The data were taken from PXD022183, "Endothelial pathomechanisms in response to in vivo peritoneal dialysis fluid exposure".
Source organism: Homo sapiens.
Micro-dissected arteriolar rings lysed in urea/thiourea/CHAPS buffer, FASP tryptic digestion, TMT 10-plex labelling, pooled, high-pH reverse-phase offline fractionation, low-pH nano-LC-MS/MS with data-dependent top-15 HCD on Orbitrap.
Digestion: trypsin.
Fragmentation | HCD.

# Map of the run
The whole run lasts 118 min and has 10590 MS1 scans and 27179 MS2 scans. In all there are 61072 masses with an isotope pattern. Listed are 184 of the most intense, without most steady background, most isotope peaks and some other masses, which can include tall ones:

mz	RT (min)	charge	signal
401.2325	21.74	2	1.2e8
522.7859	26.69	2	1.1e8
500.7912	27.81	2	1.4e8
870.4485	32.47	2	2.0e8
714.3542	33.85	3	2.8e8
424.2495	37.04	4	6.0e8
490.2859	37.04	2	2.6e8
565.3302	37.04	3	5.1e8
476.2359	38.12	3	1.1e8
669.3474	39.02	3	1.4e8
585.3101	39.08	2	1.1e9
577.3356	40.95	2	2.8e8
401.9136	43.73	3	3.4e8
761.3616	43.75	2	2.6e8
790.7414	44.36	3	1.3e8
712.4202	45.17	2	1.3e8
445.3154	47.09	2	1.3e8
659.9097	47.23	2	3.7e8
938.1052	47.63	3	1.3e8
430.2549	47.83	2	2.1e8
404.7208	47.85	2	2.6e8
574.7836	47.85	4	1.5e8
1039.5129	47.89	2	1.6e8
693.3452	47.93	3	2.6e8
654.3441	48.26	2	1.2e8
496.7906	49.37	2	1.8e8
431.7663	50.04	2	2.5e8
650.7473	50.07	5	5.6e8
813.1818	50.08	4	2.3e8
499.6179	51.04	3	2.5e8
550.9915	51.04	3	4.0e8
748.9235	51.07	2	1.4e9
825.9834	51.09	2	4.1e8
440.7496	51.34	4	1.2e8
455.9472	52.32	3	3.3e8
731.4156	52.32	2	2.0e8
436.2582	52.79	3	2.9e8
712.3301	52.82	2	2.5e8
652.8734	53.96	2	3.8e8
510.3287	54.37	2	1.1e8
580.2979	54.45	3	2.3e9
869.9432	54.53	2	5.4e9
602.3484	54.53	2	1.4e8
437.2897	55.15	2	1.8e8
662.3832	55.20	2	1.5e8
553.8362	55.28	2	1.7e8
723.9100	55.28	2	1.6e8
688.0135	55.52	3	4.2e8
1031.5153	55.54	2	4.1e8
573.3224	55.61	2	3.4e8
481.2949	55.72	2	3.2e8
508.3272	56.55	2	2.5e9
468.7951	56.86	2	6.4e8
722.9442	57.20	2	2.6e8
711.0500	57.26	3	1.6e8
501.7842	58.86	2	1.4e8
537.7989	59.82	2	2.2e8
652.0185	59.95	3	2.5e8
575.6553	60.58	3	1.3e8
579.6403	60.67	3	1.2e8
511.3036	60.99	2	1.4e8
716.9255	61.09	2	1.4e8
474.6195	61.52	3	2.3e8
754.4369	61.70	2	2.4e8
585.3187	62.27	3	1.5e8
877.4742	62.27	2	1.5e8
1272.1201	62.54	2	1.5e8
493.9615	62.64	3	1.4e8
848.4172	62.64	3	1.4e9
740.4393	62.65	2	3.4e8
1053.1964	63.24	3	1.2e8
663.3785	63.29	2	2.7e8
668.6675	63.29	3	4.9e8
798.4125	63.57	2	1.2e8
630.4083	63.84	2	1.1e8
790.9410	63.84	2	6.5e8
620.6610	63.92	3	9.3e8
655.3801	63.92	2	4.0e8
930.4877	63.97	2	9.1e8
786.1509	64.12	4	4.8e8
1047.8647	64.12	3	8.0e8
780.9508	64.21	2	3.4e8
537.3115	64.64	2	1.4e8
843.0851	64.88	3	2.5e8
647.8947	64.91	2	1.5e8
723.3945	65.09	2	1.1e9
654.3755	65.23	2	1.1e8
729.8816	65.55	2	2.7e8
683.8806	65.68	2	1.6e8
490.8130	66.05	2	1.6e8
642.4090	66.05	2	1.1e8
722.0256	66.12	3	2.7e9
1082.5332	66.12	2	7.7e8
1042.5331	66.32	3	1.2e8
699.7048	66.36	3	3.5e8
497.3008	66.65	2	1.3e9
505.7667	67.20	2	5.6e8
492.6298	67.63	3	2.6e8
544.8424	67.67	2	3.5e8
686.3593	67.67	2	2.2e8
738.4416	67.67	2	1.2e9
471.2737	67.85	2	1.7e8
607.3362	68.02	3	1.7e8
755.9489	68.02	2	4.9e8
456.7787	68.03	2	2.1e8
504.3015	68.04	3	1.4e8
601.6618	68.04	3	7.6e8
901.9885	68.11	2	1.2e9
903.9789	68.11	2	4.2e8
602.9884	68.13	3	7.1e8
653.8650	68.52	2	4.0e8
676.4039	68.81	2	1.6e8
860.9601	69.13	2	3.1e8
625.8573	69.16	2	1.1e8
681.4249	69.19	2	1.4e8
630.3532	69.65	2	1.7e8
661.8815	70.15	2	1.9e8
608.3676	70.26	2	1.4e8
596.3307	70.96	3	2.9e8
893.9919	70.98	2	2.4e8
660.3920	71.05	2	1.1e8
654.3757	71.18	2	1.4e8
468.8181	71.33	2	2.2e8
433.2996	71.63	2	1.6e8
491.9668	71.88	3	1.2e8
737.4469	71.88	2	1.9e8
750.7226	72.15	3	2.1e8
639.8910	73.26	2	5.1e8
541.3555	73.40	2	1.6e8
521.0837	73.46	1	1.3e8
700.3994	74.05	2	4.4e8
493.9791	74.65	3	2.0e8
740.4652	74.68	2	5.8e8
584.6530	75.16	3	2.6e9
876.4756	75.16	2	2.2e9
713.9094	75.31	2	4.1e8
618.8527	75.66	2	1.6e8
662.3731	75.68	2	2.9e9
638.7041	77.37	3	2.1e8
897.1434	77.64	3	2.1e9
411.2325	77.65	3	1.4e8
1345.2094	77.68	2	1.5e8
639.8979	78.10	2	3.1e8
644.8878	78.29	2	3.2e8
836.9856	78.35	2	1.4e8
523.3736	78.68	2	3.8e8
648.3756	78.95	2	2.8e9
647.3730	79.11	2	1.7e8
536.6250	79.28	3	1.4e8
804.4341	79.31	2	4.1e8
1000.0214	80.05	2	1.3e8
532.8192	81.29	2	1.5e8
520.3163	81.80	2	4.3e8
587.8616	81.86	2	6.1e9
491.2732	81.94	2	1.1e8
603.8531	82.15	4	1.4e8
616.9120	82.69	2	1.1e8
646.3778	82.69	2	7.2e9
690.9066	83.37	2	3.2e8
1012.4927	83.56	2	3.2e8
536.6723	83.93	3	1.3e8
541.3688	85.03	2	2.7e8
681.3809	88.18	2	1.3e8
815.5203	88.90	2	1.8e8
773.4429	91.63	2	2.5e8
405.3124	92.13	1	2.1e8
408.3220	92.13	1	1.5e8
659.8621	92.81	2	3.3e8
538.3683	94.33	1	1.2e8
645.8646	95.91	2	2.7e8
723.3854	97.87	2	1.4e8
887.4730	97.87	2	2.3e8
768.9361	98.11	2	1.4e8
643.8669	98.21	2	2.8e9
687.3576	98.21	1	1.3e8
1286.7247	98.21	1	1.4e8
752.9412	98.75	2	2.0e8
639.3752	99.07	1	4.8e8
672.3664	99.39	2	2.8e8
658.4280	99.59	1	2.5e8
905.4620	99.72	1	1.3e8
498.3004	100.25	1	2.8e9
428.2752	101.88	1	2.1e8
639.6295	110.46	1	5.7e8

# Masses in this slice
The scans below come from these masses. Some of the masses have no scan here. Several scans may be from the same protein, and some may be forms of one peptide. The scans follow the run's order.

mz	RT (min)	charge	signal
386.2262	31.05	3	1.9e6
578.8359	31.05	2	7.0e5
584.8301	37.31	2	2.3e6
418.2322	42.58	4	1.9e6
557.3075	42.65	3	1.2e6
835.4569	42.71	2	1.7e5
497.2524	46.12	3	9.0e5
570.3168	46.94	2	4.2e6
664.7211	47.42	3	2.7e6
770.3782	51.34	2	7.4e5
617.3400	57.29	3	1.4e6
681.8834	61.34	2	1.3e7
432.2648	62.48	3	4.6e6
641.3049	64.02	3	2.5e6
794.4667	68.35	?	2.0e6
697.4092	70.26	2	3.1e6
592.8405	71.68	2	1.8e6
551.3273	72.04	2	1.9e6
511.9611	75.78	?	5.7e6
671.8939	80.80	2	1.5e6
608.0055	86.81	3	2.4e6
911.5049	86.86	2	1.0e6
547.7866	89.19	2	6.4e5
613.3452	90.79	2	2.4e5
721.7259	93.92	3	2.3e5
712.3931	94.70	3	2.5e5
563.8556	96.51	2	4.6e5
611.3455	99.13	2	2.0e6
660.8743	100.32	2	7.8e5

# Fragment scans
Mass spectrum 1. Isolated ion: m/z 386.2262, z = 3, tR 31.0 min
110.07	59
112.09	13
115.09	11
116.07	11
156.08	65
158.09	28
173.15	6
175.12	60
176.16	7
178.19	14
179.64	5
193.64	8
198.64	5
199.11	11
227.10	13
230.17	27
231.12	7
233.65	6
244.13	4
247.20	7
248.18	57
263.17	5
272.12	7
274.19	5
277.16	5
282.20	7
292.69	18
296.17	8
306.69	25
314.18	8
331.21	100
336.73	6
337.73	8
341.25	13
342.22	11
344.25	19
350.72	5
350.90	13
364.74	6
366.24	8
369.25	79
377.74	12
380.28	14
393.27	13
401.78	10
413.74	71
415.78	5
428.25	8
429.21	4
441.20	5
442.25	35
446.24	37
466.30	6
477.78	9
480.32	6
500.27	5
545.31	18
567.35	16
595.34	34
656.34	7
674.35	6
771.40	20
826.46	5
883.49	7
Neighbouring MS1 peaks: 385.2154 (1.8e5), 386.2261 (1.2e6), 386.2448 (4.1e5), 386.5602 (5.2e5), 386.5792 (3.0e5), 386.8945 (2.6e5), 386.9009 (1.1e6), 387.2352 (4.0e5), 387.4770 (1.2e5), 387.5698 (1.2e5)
Suggested sequence: [TMT6plex]-RPEVDGVR
Match probability: 0.99
Assigned peaks: imm R-NH3 (112.09), y1-NH3+ (158.09), y1+ (175.12), b1++ (193.64), int(PE-CO) (199.11), int(PE) (227.10), whole tag (230.17), b2-NH3++ (233.65), int(VDG) (272.12), y2+ (274.19), b3++ (306.69), y3-NH3+ (314.18), y3+ (331.21), b5++ (413.74), y4-NH3+ (429.21), int(PEVD) (441.20), b6++ (442.25), y4+ (446.24), b2-NH3+ (466.30), y5+ (545.31), b3-NH3+ (595.34), y6-H2O+ (656.34), y6+ (674.35), y7+ (771.40), b5+ (826.46), b6+ (883.49)

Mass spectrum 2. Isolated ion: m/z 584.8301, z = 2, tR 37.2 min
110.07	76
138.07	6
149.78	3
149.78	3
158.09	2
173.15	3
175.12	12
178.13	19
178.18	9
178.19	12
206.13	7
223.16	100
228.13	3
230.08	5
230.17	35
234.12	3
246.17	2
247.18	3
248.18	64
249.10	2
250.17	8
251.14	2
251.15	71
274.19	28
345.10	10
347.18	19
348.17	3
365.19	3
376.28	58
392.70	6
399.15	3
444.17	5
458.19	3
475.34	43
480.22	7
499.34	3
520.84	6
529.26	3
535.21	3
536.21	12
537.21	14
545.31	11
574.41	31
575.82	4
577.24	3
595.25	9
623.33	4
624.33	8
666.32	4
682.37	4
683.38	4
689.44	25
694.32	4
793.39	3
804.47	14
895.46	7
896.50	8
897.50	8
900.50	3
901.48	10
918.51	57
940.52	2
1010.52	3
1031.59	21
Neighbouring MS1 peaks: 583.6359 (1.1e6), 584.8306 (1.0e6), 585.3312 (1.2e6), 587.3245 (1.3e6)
Suggested sequence: HLNDDVVK[TMT6plex]
Match probability: 0.99
Assigned peaks: imm H (110.07), a2+ (223.16), int(LN) (228.13), int(ND) (230.08), whole tag (230.17), b2+ (251.15), int(NDD) (345.10), b3-H2O+ (347.18), b3-NH3+ (348.17), b3+ (365.19), y1+ (376.28), int(NDDV) (444.17), int(LNDD) (458.19), y2+ (475.34), b4+ (480.22), y3+ (574.41), precursor-H2O++ (575.82), b5-H2O+ (577.24), b5+ (595.25), a6+ (666.32), y4+ (689.44), b6+ (694.32), b7+ (793.39), y5+ (804.47), y6-H2O+ (900.50), y6-NH3+ (901.48), y6+ (918.51), y7+ (1031.59)

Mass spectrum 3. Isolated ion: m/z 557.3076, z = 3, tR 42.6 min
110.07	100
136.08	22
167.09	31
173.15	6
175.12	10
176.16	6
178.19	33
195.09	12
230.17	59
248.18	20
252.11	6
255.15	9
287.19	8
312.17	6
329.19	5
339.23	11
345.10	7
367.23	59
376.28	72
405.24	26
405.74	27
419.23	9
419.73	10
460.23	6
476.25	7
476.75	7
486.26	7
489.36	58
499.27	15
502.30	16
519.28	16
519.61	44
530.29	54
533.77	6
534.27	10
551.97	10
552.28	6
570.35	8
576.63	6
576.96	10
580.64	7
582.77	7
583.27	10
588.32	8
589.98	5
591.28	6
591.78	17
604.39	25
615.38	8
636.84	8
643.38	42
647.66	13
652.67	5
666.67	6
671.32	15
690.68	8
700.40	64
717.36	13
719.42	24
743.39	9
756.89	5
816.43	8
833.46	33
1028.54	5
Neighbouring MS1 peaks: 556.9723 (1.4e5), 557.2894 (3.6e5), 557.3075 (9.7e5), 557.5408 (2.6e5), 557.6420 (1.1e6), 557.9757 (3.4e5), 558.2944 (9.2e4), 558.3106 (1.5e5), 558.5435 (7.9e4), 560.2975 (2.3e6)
Suggested sequence: [TMT6plex]-HYLGHNDDIK[TMT6plex]
Match probability: 0.99
Assigned peaks: imm H (110.07), imm Y (136.08), int(GH-CO) (167.09), int(GH) (195.09), whole tag (230.17), int(HN) (252.11), a1+ (339.23), int(NDD) (345.10), b1+ (367.23), y1+ (376.28), b5++ (419.23), b6++ (476.25), y6-H2O++ (476.75), y2+ (489.36), a2+ (502.30), b2+ (530.29), b7++ (533.77), b8-NH3++ (582.77), b8-NH3++ iso1 (583.27), b8++ (591.28), y3+ (604.39), a3+ (615.38), b3+ (643.38), b4+ (700.40), y4+ (719.42), y5-NH3+ (816.43), y5+ (833.46)

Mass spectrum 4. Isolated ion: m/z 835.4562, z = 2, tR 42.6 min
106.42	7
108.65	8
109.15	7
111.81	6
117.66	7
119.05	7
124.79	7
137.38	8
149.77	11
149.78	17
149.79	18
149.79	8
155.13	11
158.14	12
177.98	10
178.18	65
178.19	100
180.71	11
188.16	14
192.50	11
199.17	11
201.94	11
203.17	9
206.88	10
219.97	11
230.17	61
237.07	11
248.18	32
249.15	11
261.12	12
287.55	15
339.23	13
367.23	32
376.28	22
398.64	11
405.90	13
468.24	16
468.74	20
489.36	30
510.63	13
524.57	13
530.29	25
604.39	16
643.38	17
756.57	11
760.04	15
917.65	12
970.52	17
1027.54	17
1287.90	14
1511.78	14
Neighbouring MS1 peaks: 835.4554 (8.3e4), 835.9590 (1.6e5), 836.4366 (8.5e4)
Same neutral mass as scan 3, in a different charge state and at about the same time. Shared peaks include scan 3's b1+, b2+, b3+, y1+, y2+ and y3+.
Suggested sequence: [TMT6plex]-HYLGHNDDIK[TMT6plex]
Match probability: 0.99
Assigned peaks: whole tag (230.17), a1+ (339.23), b1+ (367.23), y1+ (376.28), y2+ (489.36), b2+ (530.29), y3+ (604.39), b3+ (643.38), y6+ (970.52), y7+ (1027.54)

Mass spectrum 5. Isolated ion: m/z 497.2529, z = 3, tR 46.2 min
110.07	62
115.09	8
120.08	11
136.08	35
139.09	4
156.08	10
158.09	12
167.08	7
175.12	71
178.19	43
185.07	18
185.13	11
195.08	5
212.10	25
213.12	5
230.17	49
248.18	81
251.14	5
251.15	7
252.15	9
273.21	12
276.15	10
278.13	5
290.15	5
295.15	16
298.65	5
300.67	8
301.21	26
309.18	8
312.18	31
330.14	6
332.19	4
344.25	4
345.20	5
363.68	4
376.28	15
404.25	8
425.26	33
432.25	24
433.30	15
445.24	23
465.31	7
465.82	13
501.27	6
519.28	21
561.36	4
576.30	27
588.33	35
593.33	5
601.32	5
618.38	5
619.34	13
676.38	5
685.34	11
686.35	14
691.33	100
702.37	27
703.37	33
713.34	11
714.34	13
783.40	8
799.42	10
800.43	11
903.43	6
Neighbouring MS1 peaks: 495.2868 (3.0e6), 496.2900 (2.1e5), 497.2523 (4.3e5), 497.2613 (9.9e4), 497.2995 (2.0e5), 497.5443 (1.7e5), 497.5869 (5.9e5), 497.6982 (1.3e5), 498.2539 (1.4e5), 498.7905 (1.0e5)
Suggested sequence: [TMT6plex]-AMSGDPNYLHR
Match probability: 0.99
Assigned peaks: imm H (110.07), imm Y (136.08), y1-NH3+ (158.09), y1+ (175.12), int(PN) (212.10), whole tag (230.17), int(LH) (251.15), a1+ (273.21), y2-NH3+ (295.15), b1+ (301.21), y2+ (312.18), a2+ (404.25), y3+ (425.26), b2+ (432.25), b3-H2O+ (501.27), b3+ (519.28), b4+ (576.30), y4+ (588.33), y5-NH3+ (685.34), b5+ (691.33), y5+ (702.37), y6+ (799.42)

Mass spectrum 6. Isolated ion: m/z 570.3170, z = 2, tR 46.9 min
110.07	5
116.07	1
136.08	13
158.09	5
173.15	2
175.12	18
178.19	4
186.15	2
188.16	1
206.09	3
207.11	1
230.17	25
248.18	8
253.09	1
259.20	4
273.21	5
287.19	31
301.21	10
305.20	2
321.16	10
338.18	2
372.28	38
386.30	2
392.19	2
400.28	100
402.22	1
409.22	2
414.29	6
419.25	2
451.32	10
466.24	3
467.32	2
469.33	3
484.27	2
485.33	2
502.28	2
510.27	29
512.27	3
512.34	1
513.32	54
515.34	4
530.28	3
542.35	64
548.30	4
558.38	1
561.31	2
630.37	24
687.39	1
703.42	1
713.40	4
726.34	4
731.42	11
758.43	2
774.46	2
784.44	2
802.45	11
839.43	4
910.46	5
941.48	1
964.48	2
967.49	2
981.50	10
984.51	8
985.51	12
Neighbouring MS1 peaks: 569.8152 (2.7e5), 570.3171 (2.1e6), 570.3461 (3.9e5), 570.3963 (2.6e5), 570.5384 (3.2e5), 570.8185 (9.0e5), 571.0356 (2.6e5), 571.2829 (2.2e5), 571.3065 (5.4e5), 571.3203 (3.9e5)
Suggested sequence: [TMT6plex]-AITDTAYR
Match probability: 0.99
Assigned peaks: imm Y (136.08), y1-NH3+ (158.09), y1+ (175.12), whole tag (230.17), a1+ (273.21), b1+ (301.21), y2-NH3+ (321.16), y2+ (338.18), a2+ (386.30), y3-NH3+ (392.19), y3+ (409.22), b2+ (414.29), y4+ (510.27), b3+ (515.34), precursor-H2O++ (561.31), b4+ (630.37), a5+ (703.42), b5-H2O+ (713.40), y6+ (726.34), b5+ (731.42), a6+ (774.46), b6-H2O+ (784.44), b6+ (802.45), y7+ (839.43)

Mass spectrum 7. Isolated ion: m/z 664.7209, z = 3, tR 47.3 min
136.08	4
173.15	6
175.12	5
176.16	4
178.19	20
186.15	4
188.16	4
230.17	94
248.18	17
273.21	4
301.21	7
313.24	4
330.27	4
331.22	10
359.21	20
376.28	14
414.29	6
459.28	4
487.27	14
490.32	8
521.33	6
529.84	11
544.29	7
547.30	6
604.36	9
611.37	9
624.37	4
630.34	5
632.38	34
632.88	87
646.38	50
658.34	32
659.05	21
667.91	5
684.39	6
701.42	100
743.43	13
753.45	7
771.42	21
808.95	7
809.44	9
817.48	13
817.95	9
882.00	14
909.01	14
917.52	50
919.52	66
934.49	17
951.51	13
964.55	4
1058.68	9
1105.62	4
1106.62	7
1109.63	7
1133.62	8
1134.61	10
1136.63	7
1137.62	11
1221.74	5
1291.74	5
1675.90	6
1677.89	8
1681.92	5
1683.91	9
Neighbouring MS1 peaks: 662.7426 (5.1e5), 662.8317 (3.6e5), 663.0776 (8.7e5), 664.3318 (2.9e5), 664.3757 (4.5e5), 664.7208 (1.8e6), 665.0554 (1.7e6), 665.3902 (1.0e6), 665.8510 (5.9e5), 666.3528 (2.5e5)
Suggested sequence: [TMT6plex]-EQGNIYK[TMT6plex]PNNK[TMT6plex]
Match probability: 0.99
Assigned peaks: imm Y (136.08), whole tag (230.17), a1+ (331.22), b1+ (359.21), y1+ (376.28), a2+ (459.28), b2+ (487.27), y2+ (490.32), y5-NH3++ (521.33), y5++ (529.84), b3+ (544.29), y3+ (604.36), y6++ (611.37), a4+ (630.34), b7++ (646.38), b4+ (658.34), precursor-NH3+++ (659.05), y7++ (667.91), y4-NH3+ (684.39), y4+ (701.42), a5+ (743.43), y9++ (753.45), b5+ (771.42), y10++ (817.48), b6+ (934.49), y5+ (1058.68), y6+ (1221.74), b7+ (1291.74)

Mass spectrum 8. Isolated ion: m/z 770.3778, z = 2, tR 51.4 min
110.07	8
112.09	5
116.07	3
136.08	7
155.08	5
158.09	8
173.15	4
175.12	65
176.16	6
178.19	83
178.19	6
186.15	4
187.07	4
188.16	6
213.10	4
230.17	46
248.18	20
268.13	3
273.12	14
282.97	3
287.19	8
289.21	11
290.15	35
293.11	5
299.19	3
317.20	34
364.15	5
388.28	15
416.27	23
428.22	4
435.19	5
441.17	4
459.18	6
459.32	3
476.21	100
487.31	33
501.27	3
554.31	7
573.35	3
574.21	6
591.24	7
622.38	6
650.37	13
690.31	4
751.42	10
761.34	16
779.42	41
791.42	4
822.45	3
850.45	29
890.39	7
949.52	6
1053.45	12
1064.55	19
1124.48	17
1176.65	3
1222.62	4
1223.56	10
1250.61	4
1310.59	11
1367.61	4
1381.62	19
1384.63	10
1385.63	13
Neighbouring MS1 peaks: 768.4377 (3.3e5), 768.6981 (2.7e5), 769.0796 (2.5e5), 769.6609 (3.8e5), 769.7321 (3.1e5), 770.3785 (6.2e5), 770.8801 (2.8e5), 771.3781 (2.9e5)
Suggested sequence: [TMT6plex]-SVAYEAVDGEDR
Match probability: 0.99
Assigned peaks: imm R-NH3 (112.09), imm Y (136.08), y1-NH3+ (158.09), y1+ (175.12), int(GE) (187.07), whole tag (230.17), y2-NH3+ (273.12), a1+ (289.21), y2+ (290.15), int(YE) (293.11), b1+ (317.20), int(AYE) (364.15), a2+ (388.28), b2+ (416.27), int(AYEA) (435.19), y4-NH3+ (459.18), a3+ (459.32), y4+ (476.21), b3+ (487.31), y5-NH3+ (574.21), y5+ (591.24), a4+ (622.38), b4+ (650.37), y6+ (690.31), a5+ (751.42), y7+ (761.34), b5+ (779.42), a6+ (822.45), b6+ (850.45), y8+ (890.39), b7+ (949.52), y9+ (1053.45), b8+ (1064.55), y10+ (1124.48), a10+ (1222.62), y11+ (1223.56), b10+ (1250.61)

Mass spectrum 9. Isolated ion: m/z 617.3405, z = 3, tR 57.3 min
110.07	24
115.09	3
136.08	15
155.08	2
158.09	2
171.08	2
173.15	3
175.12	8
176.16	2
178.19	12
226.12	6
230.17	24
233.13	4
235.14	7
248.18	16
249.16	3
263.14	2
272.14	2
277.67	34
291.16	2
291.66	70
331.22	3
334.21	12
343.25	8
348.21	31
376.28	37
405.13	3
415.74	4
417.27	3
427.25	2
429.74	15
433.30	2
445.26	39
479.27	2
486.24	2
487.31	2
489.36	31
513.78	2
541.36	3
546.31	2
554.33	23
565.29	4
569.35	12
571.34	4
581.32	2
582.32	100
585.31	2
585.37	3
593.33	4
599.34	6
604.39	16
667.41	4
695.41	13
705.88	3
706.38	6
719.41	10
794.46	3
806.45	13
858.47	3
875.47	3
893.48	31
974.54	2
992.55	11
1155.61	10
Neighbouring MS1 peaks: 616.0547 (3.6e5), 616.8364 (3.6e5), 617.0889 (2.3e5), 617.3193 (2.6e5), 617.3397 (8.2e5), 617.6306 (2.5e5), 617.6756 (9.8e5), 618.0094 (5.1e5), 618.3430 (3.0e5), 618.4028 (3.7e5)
Suggested sequence: [TMT6plex]-TNHIYVSSDDIK[TMT6plex]
Match probability: 0.99
Assigned peaks: imm H (110.07), imm Y (136.08), whole tag (230.17), int(YV-CO) (235.14), int(YV) (263.14), b3++ (291.66), b1+ (331.22), b4++ (348.21), y1+ (376.28), int(SSDD) (405.13), a2+ (417.27), b2-H2O+ (427.25), b5++ (429.74), b2+ (445.26), b6++ (479.27), y2+ (489.36), b7-H2O++ (513.78), a3+ (554.33), b3-NH3+ (565.29), b3+ (582.32), y3+ (604.39), a4+ (667.41), b4+ (695.41), y4+ (719.41), y5+ (806.45), b5+ (858.47), y6-H2O+ (875.47), y6+ (893.48), y7-H2O+ (974.54), y7+ (992.55), y8+ (1155.61)

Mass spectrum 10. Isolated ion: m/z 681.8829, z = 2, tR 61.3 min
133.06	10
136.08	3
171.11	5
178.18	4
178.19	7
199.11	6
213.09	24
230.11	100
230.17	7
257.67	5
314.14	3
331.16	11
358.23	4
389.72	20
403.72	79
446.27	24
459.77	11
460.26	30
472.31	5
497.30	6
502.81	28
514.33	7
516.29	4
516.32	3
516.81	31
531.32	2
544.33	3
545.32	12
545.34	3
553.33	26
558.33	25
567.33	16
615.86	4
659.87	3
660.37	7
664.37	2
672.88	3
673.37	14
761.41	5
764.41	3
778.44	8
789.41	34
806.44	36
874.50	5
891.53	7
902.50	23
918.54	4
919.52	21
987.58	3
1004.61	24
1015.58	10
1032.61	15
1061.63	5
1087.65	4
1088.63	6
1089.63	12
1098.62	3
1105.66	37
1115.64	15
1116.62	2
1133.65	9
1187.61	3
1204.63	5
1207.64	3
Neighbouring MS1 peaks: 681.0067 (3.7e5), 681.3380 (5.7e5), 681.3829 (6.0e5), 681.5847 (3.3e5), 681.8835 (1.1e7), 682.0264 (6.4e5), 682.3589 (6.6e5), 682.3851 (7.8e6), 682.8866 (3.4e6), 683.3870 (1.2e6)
Suggested sequence: [TMT6plex]-QRYEILTPN
Match probability: 0.99
Assigned peaks: y1+ (133.06), imm Y (136.08), int(TP-CO) (171.11), int(TP) (199.11), y2-NH3+ (213.09), y2+ (230.11), whole tag (230.17), y3-NH3+ (314.14), y3+ (331.16), b1+ (358.23), b4++ (403.72), b5++ (460.26), b2-NH3+ (497.30), b2+ (514.33), b6++ (516.81), b7-H2O++ (558.33), b7++ (567.33), b8++ (615.86), b3-NH3+ (660.37), precursor-H2O++ (672.88), precursor-NH3++ (673.37), a4+ (778.44), b4-NH3+ (789.41), b4+ (806.44), a5+ (891.53), b5-NH3+ (902.50), b5+ (919.52), a6+ (1004.61), b6-NH3+ (1015.58), b6+ (1032.61), a7+ (1105.66), b7-H2O+ (1115.64), b7-NH3+ (1116.62), b7+ (1133.65)

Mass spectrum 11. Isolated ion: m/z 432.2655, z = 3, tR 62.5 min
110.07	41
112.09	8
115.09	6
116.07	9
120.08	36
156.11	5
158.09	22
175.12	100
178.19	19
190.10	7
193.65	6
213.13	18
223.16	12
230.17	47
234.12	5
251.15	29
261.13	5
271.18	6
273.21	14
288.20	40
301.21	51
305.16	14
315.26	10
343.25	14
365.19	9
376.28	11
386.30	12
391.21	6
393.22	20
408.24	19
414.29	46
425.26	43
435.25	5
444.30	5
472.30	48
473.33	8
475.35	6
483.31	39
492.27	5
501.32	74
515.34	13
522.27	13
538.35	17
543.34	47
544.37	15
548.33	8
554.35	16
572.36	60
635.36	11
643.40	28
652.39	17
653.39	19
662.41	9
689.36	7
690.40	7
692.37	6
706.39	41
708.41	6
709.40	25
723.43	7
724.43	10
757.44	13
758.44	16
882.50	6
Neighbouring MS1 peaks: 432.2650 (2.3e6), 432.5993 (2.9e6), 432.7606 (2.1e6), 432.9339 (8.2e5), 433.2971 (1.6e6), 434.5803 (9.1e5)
Suggested sequence: [TMT6plex]-AISAANLHLR
Match probability: 0.99
Assigned peaks: imm H (110.07), imm R-NH3 (112.09), y1-NH3+ (158.09), y1+ (175.12), y3++ (213.13), int(LH-CO) (223.16), whole tag (230.17), int(LH) (251.15), y2-NH3+ (271.18), a1+ (273.21), y2+ (288.20), b1+ (301.21), int(NLH) (365.19), a2+ (386.30), y3-NH3+ (408.24), b2+ (414.29), y3+ (425.26), a3+ (473.33), b3-H2O+ (483.31), b3+ (501.32), y4+ (538.35), a4+ (544.37), b4-H2O+ (554.35), b4+ (572.36), b5+ (643.40), y5+ (652.39), y6+ (723.43), b6+ (757.44)

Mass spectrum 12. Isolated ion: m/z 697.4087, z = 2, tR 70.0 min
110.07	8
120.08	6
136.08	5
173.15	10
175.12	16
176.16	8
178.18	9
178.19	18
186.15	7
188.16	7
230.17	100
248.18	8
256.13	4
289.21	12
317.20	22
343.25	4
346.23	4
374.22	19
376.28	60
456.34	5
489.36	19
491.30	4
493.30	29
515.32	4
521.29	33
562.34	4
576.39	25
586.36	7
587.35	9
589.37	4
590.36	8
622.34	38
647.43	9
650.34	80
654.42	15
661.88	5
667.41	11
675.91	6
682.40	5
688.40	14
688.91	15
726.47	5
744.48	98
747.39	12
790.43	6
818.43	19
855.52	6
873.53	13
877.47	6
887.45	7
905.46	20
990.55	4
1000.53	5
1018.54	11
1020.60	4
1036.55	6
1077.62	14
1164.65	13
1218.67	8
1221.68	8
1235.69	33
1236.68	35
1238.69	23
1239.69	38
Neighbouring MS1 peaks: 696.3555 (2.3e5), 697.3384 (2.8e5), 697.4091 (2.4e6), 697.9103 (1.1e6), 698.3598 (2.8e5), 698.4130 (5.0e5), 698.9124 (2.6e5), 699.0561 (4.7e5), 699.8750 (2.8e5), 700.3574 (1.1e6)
Suggested sequence: [TMT6plex]-SGFEPASLK[TMT6plex]
Match probability: 0.99
Assigned peaks: imm F (120.08), whole tag (230.17), int(PAS) (256.13), a1+ (289.21), b1+ (317.20), a2+ (346.23), b2+ (374.22), y1+ (376.28), y2+ (489.36), a3+ (493.30), b3+ (521.29), y3+ (576.39), a4+ (622.34), y4+ (647.43), b4+ (650.34), precursor-H2O++ (688.40), precursor-H2O++ iso1 (688.91), y5-H2O+ (726.47), y5+ (744.48), b5+ (747.39), a6+ (790.43), b6+ (818.43), y6-H2O+ (855.52), y6+ (873.53), a7+ (877.47), b7-H2O+ (887.45), b7+ (905.46), a8+ (990.55), b8-H2O+ (1000.53), b8+ (1018.54), y7+ (1020.60), y8+ (1077.62)

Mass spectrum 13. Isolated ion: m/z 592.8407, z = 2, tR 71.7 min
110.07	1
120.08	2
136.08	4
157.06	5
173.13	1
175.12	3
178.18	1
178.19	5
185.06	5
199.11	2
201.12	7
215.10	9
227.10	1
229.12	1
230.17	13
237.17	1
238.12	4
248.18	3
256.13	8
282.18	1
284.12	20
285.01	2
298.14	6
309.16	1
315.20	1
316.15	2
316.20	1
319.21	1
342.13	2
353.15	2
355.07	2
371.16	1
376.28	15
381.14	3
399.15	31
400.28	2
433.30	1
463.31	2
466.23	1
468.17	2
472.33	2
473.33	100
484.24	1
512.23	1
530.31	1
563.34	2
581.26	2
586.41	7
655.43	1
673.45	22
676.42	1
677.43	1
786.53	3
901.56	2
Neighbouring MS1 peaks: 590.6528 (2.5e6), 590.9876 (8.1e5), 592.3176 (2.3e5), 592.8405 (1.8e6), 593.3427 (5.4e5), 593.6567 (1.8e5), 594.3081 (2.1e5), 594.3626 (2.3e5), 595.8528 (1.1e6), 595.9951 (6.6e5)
Suggested sequence: [Acetyl]-DLGSPSLPK[TMT6plex]
Match probability: 0.55
Assigned peaks: int(SL-CO) (173.13), int(SL) (201.12), whole tag (230.17), y1+ (376.28), y2+ (473.33), a5+ (484.24), b5+ (512.23), b6-H2O+ (581.26), y3+ (586.41), y4-H2O+ (655.43), y4+ (673.45)

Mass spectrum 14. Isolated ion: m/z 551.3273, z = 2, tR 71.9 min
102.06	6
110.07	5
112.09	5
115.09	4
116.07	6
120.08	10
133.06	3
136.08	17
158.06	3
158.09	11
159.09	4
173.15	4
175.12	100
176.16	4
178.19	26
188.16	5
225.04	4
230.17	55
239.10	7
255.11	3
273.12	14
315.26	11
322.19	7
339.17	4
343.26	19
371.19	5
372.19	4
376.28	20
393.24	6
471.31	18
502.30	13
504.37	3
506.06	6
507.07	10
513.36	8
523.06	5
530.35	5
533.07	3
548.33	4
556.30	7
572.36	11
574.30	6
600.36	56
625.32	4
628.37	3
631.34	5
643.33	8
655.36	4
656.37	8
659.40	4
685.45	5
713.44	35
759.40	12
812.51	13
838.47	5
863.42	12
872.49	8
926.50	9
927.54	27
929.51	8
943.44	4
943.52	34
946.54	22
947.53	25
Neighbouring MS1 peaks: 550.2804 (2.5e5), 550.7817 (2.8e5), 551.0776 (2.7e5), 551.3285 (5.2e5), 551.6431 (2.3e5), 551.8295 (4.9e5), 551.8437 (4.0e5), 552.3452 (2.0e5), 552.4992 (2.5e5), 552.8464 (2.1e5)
Suggested sequence: [TMT6plex]-LQELVDR
Match probability: 0.99
Assigned peaks: imm E (102.06), imm R-NH3 (112.09), y1-NH3+ (158.09), y1+ (175.12), whole tag (230.17), y2-NH3+ (273.12), a1+ (315.26), b1+ (343.26), int(QEL) (371.19), y3-NH3+ (372.19), b2+ (471.31), y4+ (502.30), a3+ (572.36), b3+ (600.36), y5+ (631.34), a4+ (685.45), b4+ (713.44), y6+ (759.40), b5+ (812.51), b6+ (927.54)

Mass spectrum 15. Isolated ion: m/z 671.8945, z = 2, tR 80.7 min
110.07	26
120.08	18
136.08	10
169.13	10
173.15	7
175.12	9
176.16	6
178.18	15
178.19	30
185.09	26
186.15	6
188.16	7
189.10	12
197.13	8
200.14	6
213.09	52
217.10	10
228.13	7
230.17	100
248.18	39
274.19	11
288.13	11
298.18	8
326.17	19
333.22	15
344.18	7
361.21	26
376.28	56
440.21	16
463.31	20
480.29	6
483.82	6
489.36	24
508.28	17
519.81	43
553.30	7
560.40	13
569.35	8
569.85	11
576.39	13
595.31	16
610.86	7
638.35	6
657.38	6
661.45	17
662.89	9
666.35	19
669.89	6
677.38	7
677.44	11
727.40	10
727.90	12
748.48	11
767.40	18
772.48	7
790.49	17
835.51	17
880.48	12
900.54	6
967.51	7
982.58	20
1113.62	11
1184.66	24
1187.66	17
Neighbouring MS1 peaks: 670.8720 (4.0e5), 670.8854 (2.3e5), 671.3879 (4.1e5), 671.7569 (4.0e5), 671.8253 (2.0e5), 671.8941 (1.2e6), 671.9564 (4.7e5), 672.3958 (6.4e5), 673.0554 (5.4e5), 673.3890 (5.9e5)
Suggested sequence: [TMT6plex]-MFSATLSK[TMT6plex]
Match probability: 0.99
Assigned peaks: imm F (120.08), whole tag (230.17), a1+ (333.22), b1+ (361.21), y1+ (376.28), y2+ (463.31), a2+ (480.29), b2+ (508.28), y3+ (576.39), b3+ (595.31), a4+ (638.35), precursor-H2O++ (662.89), b4+ (666.35), y4+ (677.44), y5+ (748.48), b5+ (767.40), y6+ (835.51), b6+ (880.48), b7+ (967.51), y7+ (982.58)

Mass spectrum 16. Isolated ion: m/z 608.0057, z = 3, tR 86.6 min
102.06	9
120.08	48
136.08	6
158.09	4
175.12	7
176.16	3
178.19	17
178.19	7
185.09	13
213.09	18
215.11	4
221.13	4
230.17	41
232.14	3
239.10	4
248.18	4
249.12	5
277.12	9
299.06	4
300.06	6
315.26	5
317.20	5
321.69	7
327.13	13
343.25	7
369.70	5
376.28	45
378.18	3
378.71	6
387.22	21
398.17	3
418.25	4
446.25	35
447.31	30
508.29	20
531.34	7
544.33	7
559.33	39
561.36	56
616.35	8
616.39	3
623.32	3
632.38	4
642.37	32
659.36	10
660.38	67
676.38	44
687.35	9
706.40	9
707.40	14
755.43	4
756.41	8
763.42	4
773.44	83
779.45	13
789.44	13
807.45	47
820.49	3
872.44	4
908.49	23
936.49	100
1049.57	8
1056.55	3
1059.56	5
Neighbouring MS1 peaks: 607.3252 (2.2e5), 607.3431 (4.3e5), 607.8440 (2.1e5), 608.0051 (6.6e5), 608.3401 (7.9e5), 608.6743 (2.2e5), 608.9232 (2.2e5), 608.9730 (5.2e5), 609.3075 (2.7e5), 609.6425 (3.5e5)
Suggested sequence: [TMT6plex]-SEITFELPDNAK[TMT6plex]
Match probability: 0.99
Assigned peaks: imm E (102.06), imm F (120.08), int(PD-CO) (185.09), int(PD) (213.09), int(TF-CO) (221.13), whole tag (230.17), int(TF) (249.12), int(FE) (277.12), b1+ (317.20), int(PDN) (327.13), y1+ (376.28), y5-NH3++ (378.71), y5++ (387.22), int(PDNA) (398.17), a2+ (418.25), b2+ (446.25), y2+ (447.31), y7++ (508.29), a3+ (531.34), y3-NH3+ (544.33), b3+ (559.33), y3+ (561.36), a4+ (632.38), b4-H2O+ (642.37), y4-NH3+ (659.36), b4+ (660.38), y4+ (676.38), y5-H2O+ (755.43), y5-NH3+ (756.41), y5+ (773.44), a5+ (779.45), b5-H2O+ (789.44), b5+ (807.45), a6+ (908.49), b6+ (936.49), b7+ (1049.57)

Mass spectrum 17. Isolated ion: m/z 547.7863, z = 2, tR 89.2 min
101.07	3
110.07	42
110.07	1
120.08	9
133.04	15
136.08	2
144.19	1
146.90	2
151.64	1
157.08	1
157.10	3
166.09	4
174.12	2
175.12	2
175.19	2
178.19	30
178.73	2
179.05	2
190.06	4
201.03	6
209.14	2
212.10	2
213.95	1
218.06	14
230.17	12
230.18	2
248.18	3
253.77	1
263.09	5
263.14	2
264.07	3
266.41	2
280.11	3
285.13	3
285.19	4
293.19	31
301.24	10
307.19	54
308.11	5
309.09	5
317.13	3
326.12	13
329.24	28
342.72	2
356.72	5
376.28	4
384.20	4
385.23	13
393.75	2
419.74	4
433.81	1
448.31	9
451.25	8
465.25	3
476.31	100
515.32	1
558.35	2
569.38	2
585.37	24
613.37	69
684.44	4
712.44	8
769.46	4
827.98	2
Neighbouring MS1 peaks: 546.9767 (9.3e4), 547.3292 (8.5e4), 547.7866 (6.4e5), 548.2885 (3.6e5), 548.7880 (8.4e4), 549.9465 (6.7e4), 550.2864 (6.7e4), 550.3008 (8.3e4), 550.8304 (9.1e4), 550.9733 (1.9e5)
Suggested sequence: [TMT6plex]-VFHVGC[Carbamidomethyl]F
Match probability: 0.98
Assigned peaks: imm H (110.07), imm F (120.08), imm C(cam) (133.04), int(VG) (157.10), y1+ (166.09), int(GC[Carbamidomethyl]-CO) (190.06), int(GC[Carbamidomethyl]) (218.06), whole tag (230.17), int(FH) (285.13), a1+ (301.24), y2-H2O+ (308.11), int(VGC[Carbamidomethyl]) (317.13), y2+ (326.12), b1+ (329.24), b4++ (356.72), int(FHV) (384.20), b5++ (385.23), a2+ (448.31), b6++ (465.25), b2+ (476.31), a3+ (585.37), b3+ (613.37), a4+ (684.44), b4+ (712.44), b5+ (769.46)

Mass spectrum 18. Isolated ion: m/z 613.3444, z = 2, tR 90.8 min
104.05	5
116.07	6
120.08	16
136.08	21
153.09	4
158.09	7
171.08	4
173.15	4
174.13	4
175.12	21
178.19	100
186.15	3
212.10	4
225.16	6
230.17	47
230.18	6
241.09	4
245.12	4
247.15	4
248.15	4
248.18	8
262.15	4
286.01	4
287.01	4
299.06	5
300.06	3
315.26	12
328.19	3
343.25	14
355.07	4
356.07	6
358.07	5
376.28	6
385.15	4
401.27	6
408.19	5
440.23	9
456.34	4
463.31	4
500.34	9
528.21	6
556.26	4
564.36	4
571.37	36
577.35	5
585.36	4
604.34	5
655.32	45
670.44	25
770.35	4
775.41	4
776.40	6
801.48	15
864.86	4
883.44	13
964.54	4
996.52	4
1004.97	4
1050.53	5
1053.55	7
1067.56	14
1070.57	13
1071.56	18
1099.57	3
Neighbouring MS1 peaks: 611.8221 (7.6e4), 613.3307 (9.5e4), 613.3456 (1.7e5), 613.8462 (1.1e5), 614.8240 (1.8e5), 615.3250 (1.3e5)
Suggested sequence: [TMT6plex]-ILDVMYSR
Match probability: 0.99
Assigned peaks: imm M (104.05), imm Y (136.08), y1-NH3+ (158.09), y1+ (175.12), whole tag (230.17), y2-NH3+ (245.12), y2+ (262.15), a1+ (315.26), int(LDV) (328.19), b1+ (343.25), y3-NH3+ (408.19), b2+ (456.34), y4+ (556.26), b3+ (571.37), precursor-H2O++ (604.34), y5+ (655.32), b4+ (670.44), y6+ (770.35), b5+ (801.48), y7+ (883.44), b6+ (964.54)

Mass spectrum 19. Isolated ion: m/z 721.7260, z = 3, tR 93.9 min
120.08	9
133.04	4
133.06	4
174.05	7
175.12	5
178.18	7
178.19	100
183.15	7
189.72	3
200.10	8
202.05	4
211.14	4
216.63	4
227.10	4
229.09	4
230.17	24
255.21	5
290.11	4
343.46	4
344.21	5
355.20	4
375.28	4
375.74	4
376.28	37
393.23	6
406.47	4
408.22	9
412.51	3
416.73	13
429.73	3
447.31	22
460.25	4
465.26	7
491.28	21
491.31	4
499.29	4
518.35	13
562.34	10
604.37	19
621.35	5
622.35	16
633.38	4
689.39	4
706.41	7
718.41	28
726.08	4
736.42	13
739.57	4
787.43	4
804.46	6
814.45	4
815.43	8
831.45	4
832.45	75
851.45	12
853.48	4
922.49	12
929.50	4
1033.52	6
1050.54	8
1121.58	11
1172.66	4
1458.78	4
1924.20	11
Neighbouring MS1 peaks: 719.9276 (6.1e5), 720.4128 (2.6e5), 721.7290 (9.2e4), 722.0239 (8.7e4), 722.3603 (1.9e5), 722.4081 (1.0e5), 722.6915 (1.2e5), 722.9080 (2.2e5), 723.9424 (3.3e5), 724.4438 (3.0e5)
Suggested sequence: [TMT6plex]-NFINNPLAQADW[Dioxidation]AAK[TMT6plex]
Match probability: 0.90
Assigned peaks: imm F (120.08), int(PL-CO) (183.15), int(AQ) (200.10), int(PL) (211.14), int(NN) (229.09), whole tag (230.17), int(W[Dioxidation]A) (290.11), b1+ (344.21), y1+ (376.28), y2+ (447.31), b2+ (491.28), y3+ (518.35), b3+ (604.37), b4+ (718.41), y4+ (736.42), a5+ (804.46), b5-NH3+ (815.43), b5+ (832.45), y5+ (851.45), y6+ (922.49), b6+ (929.50), y7-NH3+ (1033.52), y7+ (1050.54), y8+ (1121.58)

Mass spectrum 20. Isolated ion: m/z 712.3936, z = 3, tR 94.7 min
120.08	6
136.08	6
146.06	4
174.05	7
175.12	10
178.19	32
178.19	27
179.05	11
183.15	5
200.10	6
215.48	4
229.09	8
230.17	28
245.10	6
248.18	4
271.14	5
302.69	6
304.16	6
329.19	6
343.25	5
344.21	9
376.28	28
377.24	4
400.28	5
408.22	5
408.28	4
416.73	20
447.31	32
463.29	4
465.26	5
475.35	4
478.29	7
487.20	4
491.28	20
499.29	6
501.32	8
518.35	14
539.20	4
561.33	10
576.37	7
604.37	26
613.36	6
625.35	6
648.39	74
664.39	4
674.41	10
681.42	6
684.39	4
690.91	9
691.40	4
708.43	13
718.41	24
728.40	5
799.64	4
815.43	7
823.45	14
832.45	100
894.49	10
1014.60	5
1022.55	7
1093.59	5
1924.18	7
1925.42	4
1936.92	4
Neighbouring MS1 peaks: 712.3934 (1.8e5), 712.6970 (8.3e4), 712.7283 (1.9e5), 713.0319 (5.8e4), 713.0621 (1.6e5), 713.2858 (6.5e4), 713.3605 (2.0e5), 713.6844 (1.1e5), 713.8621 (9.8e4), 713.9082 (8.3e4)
Relative to scan 19, this peptide measures about 28.00 Da lighter. Recurring here: that scan's b1+, b2+, b3+, b4+, b5+, y1+, y2+ and y3+. Shifted by that mass: scan 19's y4+ to 708.43, y5+ to 823.45, y6+ to 894.49, y7+ to 1022.55, y8+ to 1093.59.
Suggested sequence: [TMT6plex]-NFINNPLAQADW[Trp->Kynurenin]AAK[TMT6plex]
Match probability: 0.90
Assigned peaks: imm F (120.08), int(AQ) (200.10), int(NN) (229.09), whole tag (230.17), int(AQA) (271.14), b1+ (344.21), y1+ (376.28), y2+ (447.31), a2+ (463.29), b2+ (491.28), y3-NH3+ (501.32), y3+ (518.35), a3+ (576.37), b3+ (604.37), y4-NH3+ (691.40), y4+ (708.43), b4+ (718.41), b5-NH3+ (815.43), y5+ (823.45), b5+ (832.45), y6+ (894.49), y7+ (1022.55), y8+ (1093.59)

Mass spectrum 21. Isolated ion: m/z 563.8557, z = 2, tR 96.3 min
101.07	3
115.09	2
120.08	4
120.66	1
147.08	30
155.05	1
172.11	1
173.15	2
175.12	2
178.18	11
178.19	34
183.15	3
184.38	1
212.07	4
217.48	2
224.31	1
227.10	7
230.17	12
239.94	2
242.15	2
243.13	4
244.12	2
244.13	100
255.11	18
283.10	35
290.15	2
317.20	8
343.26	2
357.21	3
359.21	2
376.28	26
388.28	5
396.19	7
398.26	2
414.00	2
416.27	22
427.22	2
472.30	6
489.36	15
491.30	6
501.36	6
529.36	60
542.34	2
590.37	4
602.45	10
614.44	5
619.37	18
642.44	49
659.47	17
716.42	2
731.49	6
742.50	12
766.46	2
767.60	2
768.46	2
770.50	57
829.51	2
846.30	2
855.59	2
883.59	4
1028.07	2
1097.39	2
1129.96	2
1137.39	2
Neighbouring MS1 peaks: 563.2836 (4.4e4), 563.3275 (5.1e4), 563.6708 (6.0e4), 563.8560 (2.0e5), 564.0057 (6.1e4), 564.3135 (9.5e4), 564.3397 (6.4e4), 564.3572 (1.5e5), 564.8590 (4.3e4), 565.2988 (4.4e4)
Suggested sequence: [TMT6plex]-SVLLQLPQ
Match probability: 0.99
Assigned peaks: imm Q (101.07), y1+ (147.08), y2-NH3+ (227.10), whole tag (230.17), int(LQ) (242.15), y2+ (244.13), b1+ (317.20), y3+ (357.21), a2+ (388.28), b2-H2O+ (398.26), b2+ (416.27), a3+ (501.36), b3+ (529.36), a4+ (614.44), b4+ (642.44), a5+ (742.50), b5+ (770.50), a6+ (855.59), b6+ (883.59)

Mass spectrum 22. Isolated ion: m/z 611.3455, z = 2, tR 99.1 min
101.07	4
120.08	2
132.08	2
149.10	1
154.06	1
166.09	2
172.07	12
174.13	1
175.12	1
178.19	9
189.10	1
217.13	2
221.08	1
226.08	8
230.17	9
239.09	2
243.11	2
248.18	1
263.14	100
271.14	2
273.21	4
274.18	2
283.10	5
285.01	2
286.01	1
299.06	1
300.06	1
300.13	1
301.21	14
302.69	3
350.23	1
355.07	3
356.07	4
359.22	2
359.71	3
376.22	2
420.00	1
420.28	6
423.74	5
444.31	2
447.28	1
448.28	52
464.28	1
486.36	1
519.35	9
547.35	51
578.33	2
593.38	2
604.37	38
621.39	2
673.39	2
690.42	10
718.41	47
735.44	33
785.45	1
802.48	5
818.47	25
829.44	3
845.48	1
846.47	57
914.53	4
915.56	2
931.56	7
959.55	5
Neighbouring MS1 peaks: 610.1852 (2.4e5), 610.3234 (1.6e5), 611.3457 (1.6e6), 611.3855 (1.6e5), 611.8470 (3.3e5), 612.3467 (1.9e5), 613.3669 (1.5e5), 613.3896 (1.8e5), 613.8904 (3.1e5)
Suggested sequence: [TMT6plex]-AFVGNQLPF
Match probability: 0.99
Assigned peaks: imm Q (101.07), imm F (120.08), y1+ (166.09), int(GN) (172.07), whole tag (230.17), int(NQ) (243.11), y2+ (263.14), int(VGN) (271.14), a1+ (273.21), int(GNQ) (300.13), b1+ (301.21), y3+ (376.22), a2+ (420.28), b2+ (448.28), a3+ (519.35), b3+ (547.35), b4+ (604.37), a5+ (690.42), b5+ (718.41), a6+ (818.47), b6-NH3+ (829.44), b6+ (846.47), a7+ (931.56), b7+ (959.55)

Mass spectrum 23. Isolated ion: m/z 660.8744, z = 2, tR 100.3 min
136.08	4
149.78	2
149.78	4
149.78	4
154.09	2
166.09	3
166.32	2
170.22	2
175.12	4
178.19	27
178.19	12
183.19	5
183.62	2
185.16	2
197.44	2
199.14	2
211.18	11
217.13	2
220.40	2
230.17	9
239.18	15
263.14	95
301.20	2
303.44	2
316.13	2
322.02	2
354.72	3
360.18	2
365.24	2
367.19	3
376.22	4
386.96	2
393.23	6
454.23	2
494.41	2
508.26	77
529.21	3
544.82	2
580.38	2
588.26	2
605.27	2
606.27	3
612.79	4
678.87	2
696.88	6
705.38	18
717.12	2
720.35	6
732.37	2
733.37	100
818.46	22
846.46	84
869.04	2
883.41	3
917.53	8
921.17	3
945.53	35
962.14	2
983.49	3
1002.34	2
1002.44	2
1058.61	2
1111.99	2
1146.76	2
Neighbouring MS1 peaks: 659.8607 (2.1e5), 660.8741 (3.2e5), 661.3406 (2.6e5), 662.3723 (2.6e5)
Suggested sequence: [TMT6plex]-YDPGALVIPF
Match probability: 0.99
Assigned peaks: imm Y (136.08), y1+ (166.09), whole tag (230.17), y2+ (263.14), a1+ (365.24), y3+ (376.22), b1+ (393.23), b2+ (508.26), a5+ (705.38), b5+ (733.37), a6+ (818.46), b6+ (846.46), a7+ (917.53), b7+ (945.53), b8+ (1058.61)

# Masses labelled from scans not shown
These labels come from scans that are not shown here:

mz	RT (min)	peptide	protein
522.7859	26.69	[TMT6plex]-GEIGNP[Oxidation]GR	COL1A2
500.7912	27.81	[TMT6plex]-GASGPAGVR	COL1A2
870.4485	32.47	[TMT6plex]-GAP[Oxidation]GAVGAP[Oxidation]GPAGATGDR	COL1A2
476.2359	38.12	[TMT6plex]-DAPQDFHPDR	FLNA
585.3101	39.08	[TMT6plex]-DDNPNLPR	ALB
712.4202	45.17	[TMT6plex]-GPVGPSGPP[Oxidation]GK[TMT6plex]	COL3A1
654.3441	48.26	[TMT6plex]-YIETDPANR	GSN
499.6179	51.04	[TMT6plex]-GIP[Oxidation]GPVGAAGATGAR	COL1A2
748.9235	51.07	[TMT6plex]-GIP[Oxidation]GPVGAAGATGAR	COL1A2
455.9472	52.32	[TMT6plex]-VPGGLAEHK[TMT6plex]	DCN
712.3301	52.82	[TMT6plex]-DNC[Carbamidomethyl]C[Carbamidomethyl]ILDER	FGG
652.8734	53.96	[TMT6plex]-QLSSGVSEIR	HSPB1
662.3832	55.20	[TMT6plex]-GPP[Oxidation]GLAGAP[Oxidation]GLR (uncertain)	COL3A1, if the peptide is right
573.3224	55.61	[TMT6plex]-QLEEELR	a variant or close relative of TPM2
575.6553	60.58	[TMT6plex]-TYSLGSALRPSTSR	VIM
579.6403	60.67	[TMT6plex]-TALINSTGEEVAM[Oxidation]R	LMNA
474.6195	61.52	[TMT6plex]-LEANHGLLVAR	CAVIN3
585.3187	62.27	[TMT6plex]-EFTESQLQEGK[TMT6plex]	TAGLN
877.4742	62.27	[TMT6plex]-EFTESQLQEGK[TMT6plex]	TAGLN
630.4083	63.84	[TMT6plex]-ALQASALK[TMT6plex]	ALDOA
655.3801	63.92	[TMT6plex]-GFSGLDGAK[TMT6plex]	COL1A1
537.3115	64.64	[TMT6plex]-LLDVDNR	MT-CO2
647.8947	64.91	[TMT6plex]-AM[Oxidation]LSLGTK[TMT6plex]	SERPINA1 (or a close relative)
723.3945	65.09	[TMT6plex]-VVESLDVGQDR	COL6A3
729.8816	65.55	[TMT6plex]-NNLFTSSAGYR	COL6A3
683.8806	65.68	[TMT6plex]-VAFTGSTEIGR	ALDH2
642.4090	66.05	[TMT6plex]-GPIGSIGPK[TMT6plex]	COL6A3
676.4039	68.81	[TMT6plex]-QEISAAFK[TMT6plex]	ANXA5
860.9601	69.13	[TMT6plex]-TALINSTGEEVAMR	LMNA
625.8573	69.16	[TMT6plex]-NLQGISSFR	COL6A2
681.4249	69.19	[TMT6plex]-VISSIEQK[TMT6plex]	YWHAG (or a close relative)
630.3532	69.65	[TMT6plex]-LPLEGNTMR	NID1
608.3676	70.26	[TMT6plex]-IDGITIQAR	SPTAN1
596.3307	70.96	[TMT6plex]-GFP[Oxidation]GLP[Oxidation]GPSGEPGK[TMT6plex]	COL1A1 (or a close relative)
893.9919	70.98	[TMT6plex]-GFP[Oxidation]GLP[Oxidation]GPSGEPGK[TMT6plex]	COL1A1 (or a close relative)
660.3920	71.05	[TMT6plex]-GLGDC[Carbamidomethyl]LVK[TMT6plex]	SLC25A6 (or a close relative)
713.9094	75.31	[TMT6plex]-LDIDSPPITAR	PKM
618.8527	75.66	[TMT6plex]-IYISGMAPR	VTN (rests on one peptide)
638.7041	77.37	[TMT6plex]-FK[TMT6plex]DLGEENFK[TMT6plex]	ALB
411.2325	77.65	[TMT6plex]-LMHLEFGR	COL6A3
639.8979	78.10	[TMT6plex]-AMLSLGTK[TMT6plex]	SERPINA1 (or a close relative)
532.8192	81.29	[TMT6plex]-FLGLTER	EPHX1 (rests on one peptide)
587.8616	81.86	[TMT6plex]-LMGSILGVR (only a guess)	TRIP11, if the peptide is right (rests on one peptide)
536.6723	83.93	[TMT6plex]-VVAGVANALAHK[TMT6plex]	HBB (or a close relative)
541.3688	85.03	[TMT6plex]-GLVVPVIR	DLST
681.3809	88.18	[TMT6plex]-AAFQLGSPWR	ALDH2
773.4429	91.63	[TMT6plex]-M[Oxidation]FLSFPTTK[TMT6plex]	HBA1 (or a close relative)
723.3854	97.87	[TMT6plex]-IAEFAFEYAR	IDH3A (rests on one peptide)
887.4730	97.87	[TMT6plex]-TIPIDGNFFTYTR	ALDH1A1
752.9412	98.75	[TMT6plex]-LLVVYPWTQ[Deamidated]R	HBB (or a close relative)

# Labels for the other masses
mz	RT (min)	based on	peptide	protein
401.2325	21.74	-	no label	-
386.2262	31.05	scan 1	[TMT6plex]-RPEVDGVR	DDAH2
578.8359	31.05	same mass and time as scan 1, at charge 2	[TMT6plex]-RPEVDGVR	DDAH2
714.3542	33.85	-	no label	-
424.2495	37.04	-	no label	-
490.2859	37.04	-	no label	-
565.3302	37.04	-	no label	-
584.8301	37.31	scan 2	HLNDDVVK[TMT6plex]	CAV1
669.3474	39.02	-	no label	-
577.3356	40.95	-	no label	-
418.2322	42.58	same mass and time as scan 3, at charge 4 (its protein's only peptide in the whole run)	[TMT6plex]-HYLGHNDDIK[TMT6plex]	EML2 (rests on one peptide)
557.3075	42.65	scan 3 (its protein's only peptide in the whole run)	[TMT6plex]-HYLGHNDDIK[TMT6plex]	EML2 (rests on one peptide)
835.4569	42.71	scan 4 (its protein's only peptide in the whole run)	[TMT6plex]-HYLGHNDDIK[TMT6plex]	EML2 (rests on one peptide)
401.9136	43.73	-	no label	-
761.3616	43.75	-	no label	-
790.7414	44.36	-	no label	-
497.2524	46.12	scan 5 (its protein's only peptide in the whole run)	[TMT6plex]-AMSGDPNYLHR	PPP2R1A (rests on one peptide)
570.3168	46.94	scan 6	[TMT6plex]-AITDTAYR	MYH9
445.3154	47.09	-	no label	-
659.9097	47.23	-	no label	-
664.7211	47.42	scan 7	[TMT6plex]-EQGNIYK[TMT6plex]PNNK[TMT6plex]	CAV1
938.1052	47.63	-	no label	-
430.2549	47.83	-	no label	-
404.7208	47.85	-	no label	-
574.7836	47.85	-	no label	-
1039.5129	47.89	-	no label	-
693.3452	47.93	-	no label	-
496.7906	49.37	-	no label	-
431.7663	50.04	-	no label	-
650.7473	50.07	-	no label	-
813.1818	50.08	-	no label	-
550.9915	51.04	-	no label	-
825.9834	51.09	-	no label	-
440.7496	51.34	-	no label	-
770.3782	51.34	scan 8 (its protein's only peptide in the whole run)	[TMT6plex]-SVAYEAVDGEDR	PTPRF (rests on one peptide)
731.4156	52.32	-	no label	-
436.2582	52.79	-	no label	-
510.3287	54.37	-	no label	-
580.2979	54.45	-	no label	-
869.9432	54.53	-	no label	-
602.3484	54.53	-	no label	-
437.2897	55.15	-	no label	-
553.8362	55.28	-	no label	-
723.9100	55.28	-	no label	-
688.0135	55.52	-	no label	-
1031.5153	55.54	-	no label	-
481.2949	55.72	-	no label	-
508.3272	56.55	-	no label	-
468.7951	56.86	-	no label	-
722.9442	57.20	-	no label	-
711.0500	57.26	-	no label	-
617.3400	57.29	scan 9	[TMT6plex]-TNHIYVSSDDIK[TMT6plex]	PRPF8
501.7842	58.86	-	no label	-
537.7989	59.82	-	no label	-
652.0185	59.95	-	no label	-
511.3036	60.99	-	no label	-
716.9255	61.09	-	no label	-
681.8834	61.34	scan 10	[TMT6plex]-QRYEILTPN	MYH9 (or a close relative)
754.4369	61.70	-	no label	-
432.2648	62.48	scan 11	[TMT6plex]-AISAANLHLR	PRPF8
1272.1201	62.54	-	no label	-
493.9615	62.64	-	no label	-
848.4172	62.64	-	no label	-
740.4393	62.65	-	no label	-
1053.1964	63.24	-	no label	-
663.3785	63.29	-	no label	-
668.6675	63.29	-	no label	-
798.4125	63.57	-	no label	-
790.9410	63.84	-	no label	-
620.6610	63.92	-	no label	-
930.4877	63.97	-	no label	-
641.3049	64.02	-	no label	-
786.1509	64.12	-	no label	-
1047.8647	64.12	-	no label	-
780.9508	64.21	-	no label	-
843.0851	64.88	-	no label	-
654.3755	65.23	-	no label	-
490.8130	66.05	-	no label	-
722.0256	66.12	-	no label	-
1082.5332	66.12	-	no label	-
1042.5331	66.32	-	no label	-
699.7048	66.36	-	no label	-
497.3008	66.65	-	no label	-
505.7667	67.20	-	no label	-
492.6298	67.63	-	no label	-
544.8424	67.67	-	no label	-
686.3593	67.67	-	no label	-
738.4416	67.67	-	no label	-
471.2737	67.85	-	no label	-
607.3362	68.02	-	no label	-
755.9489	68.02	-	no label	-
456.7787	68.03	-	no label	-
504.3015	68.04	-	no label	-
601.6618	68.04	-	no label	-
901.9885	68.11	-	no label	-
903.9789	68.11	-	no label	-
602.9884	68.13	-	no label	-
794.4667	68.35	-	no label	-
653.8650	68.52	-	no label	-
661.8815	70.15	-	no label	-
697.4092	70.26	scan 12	[TMT6plex]-SGFEPASLK[TMT6plex]	MYH9
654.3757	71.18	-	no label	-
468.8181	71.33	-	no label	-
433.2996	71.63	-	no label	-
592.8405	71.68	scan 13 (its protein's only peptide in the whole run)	[Acetyl]-DLGSPSLPK[TMT6plex] (uncertain)	WIZ (or a close relative), if the peptide is right (rests on one peptide)
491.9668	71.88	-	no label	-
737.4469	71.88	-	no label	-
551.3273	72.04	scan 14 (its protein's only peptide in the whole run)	[TMT6plex]-LQELVDR	ASCC1 (or a close relative) (rests on one peptide)
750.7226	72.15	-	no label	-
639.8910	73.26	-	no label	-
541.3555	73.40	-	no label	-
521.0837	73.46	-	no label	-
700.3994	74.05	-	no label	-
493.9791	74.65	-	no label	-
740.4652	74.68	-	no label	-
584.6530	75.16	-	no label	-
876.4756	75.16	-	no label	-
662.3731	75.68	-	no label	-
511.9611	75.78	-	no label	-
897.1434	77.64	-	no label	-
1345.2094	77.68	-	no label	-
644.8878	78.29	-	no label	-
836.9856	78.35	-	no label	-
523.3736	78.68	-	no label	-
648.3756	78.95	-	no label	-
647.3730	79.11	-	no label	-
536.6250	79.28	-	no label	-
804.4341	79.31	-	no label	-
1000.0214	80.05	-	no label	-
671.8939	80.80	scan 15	[TMT6plex]-MFSATLSK[TMT6plex]	DDX39B (or a close relative)
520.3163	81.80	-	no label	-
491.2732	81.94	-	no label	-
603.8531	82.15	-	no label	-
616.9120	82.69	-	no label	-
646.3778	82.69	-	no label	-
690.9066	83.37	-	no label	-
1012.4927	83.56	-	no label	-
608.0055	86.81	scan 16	[TMT6plex]-SEITFELPDNAK[TMT6plex]	TMED7 (or a close relative)
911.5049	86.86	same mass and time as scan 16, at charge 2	[TMT6plex]-SEITFELPDNAK[TMT6plex]	TMED7 (or a close relative)
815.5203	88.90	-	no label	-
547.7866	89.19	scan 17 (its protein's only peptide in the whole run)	[TMT6plex]-VFHVGC[Carbamidomethyl]F	TRIP6 (rests on one peptide)
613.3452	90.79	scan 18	[TMT6plex]-ILDVMYSR	PRKDC
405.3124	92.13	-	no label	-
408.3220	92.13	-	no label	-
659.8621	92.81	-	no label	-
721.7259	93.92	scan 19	[TMT6plex]-NFINNPLAQADW[Dioxidation]AAK[TMT6plex]	MYH9
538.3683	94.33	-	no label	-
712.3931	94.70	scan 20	[TMT6plex]-NFINNPLAQADW[Trp->Kynurenin]AAK[TMT6plex]	MYH9
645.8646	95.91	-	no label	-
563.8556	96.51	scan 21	[TMT6plex]-SVLLQLPQ	PHB1
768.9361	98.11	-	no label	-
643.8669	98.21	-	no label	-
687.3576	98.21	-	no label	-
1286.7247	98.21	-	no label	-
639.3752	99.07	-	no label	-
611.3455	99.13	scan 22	[TMT6plex]-AFVGNQLPF	ROCK1 (or a close relative)
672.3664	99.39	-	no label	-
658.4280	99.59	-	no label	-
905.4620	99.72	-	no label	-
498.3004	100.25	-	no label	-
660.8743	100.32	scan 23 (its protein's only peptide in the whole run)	[TMT6plex]-YDPGALVIPF	OLA1 (rests on one peptide)
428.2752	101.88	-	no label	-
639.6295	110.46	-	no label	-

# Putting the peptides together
- Scans 2 and 7: 2 peptides of Caveolin-1 (CAV1, Q03135). These scans cover residues 20-30 and 58-65 of its 178 residues.
- Scans 6, 10, 12, 19 and 20: 4 peptides of Myosin-9 (MYH9, P35579). These scans cover residues 15-29, 39-47, 152-159 and 719-727 of its 1960 residues. 1 of the peptides could also come from a close relative.
- Scans 9 and 11: 2 peptides of Pre-mRNA-processing-splicing factor 8 (PRPF8, Q6P2Q9). These scans cover residues 2077-2098 of its 2335 residues.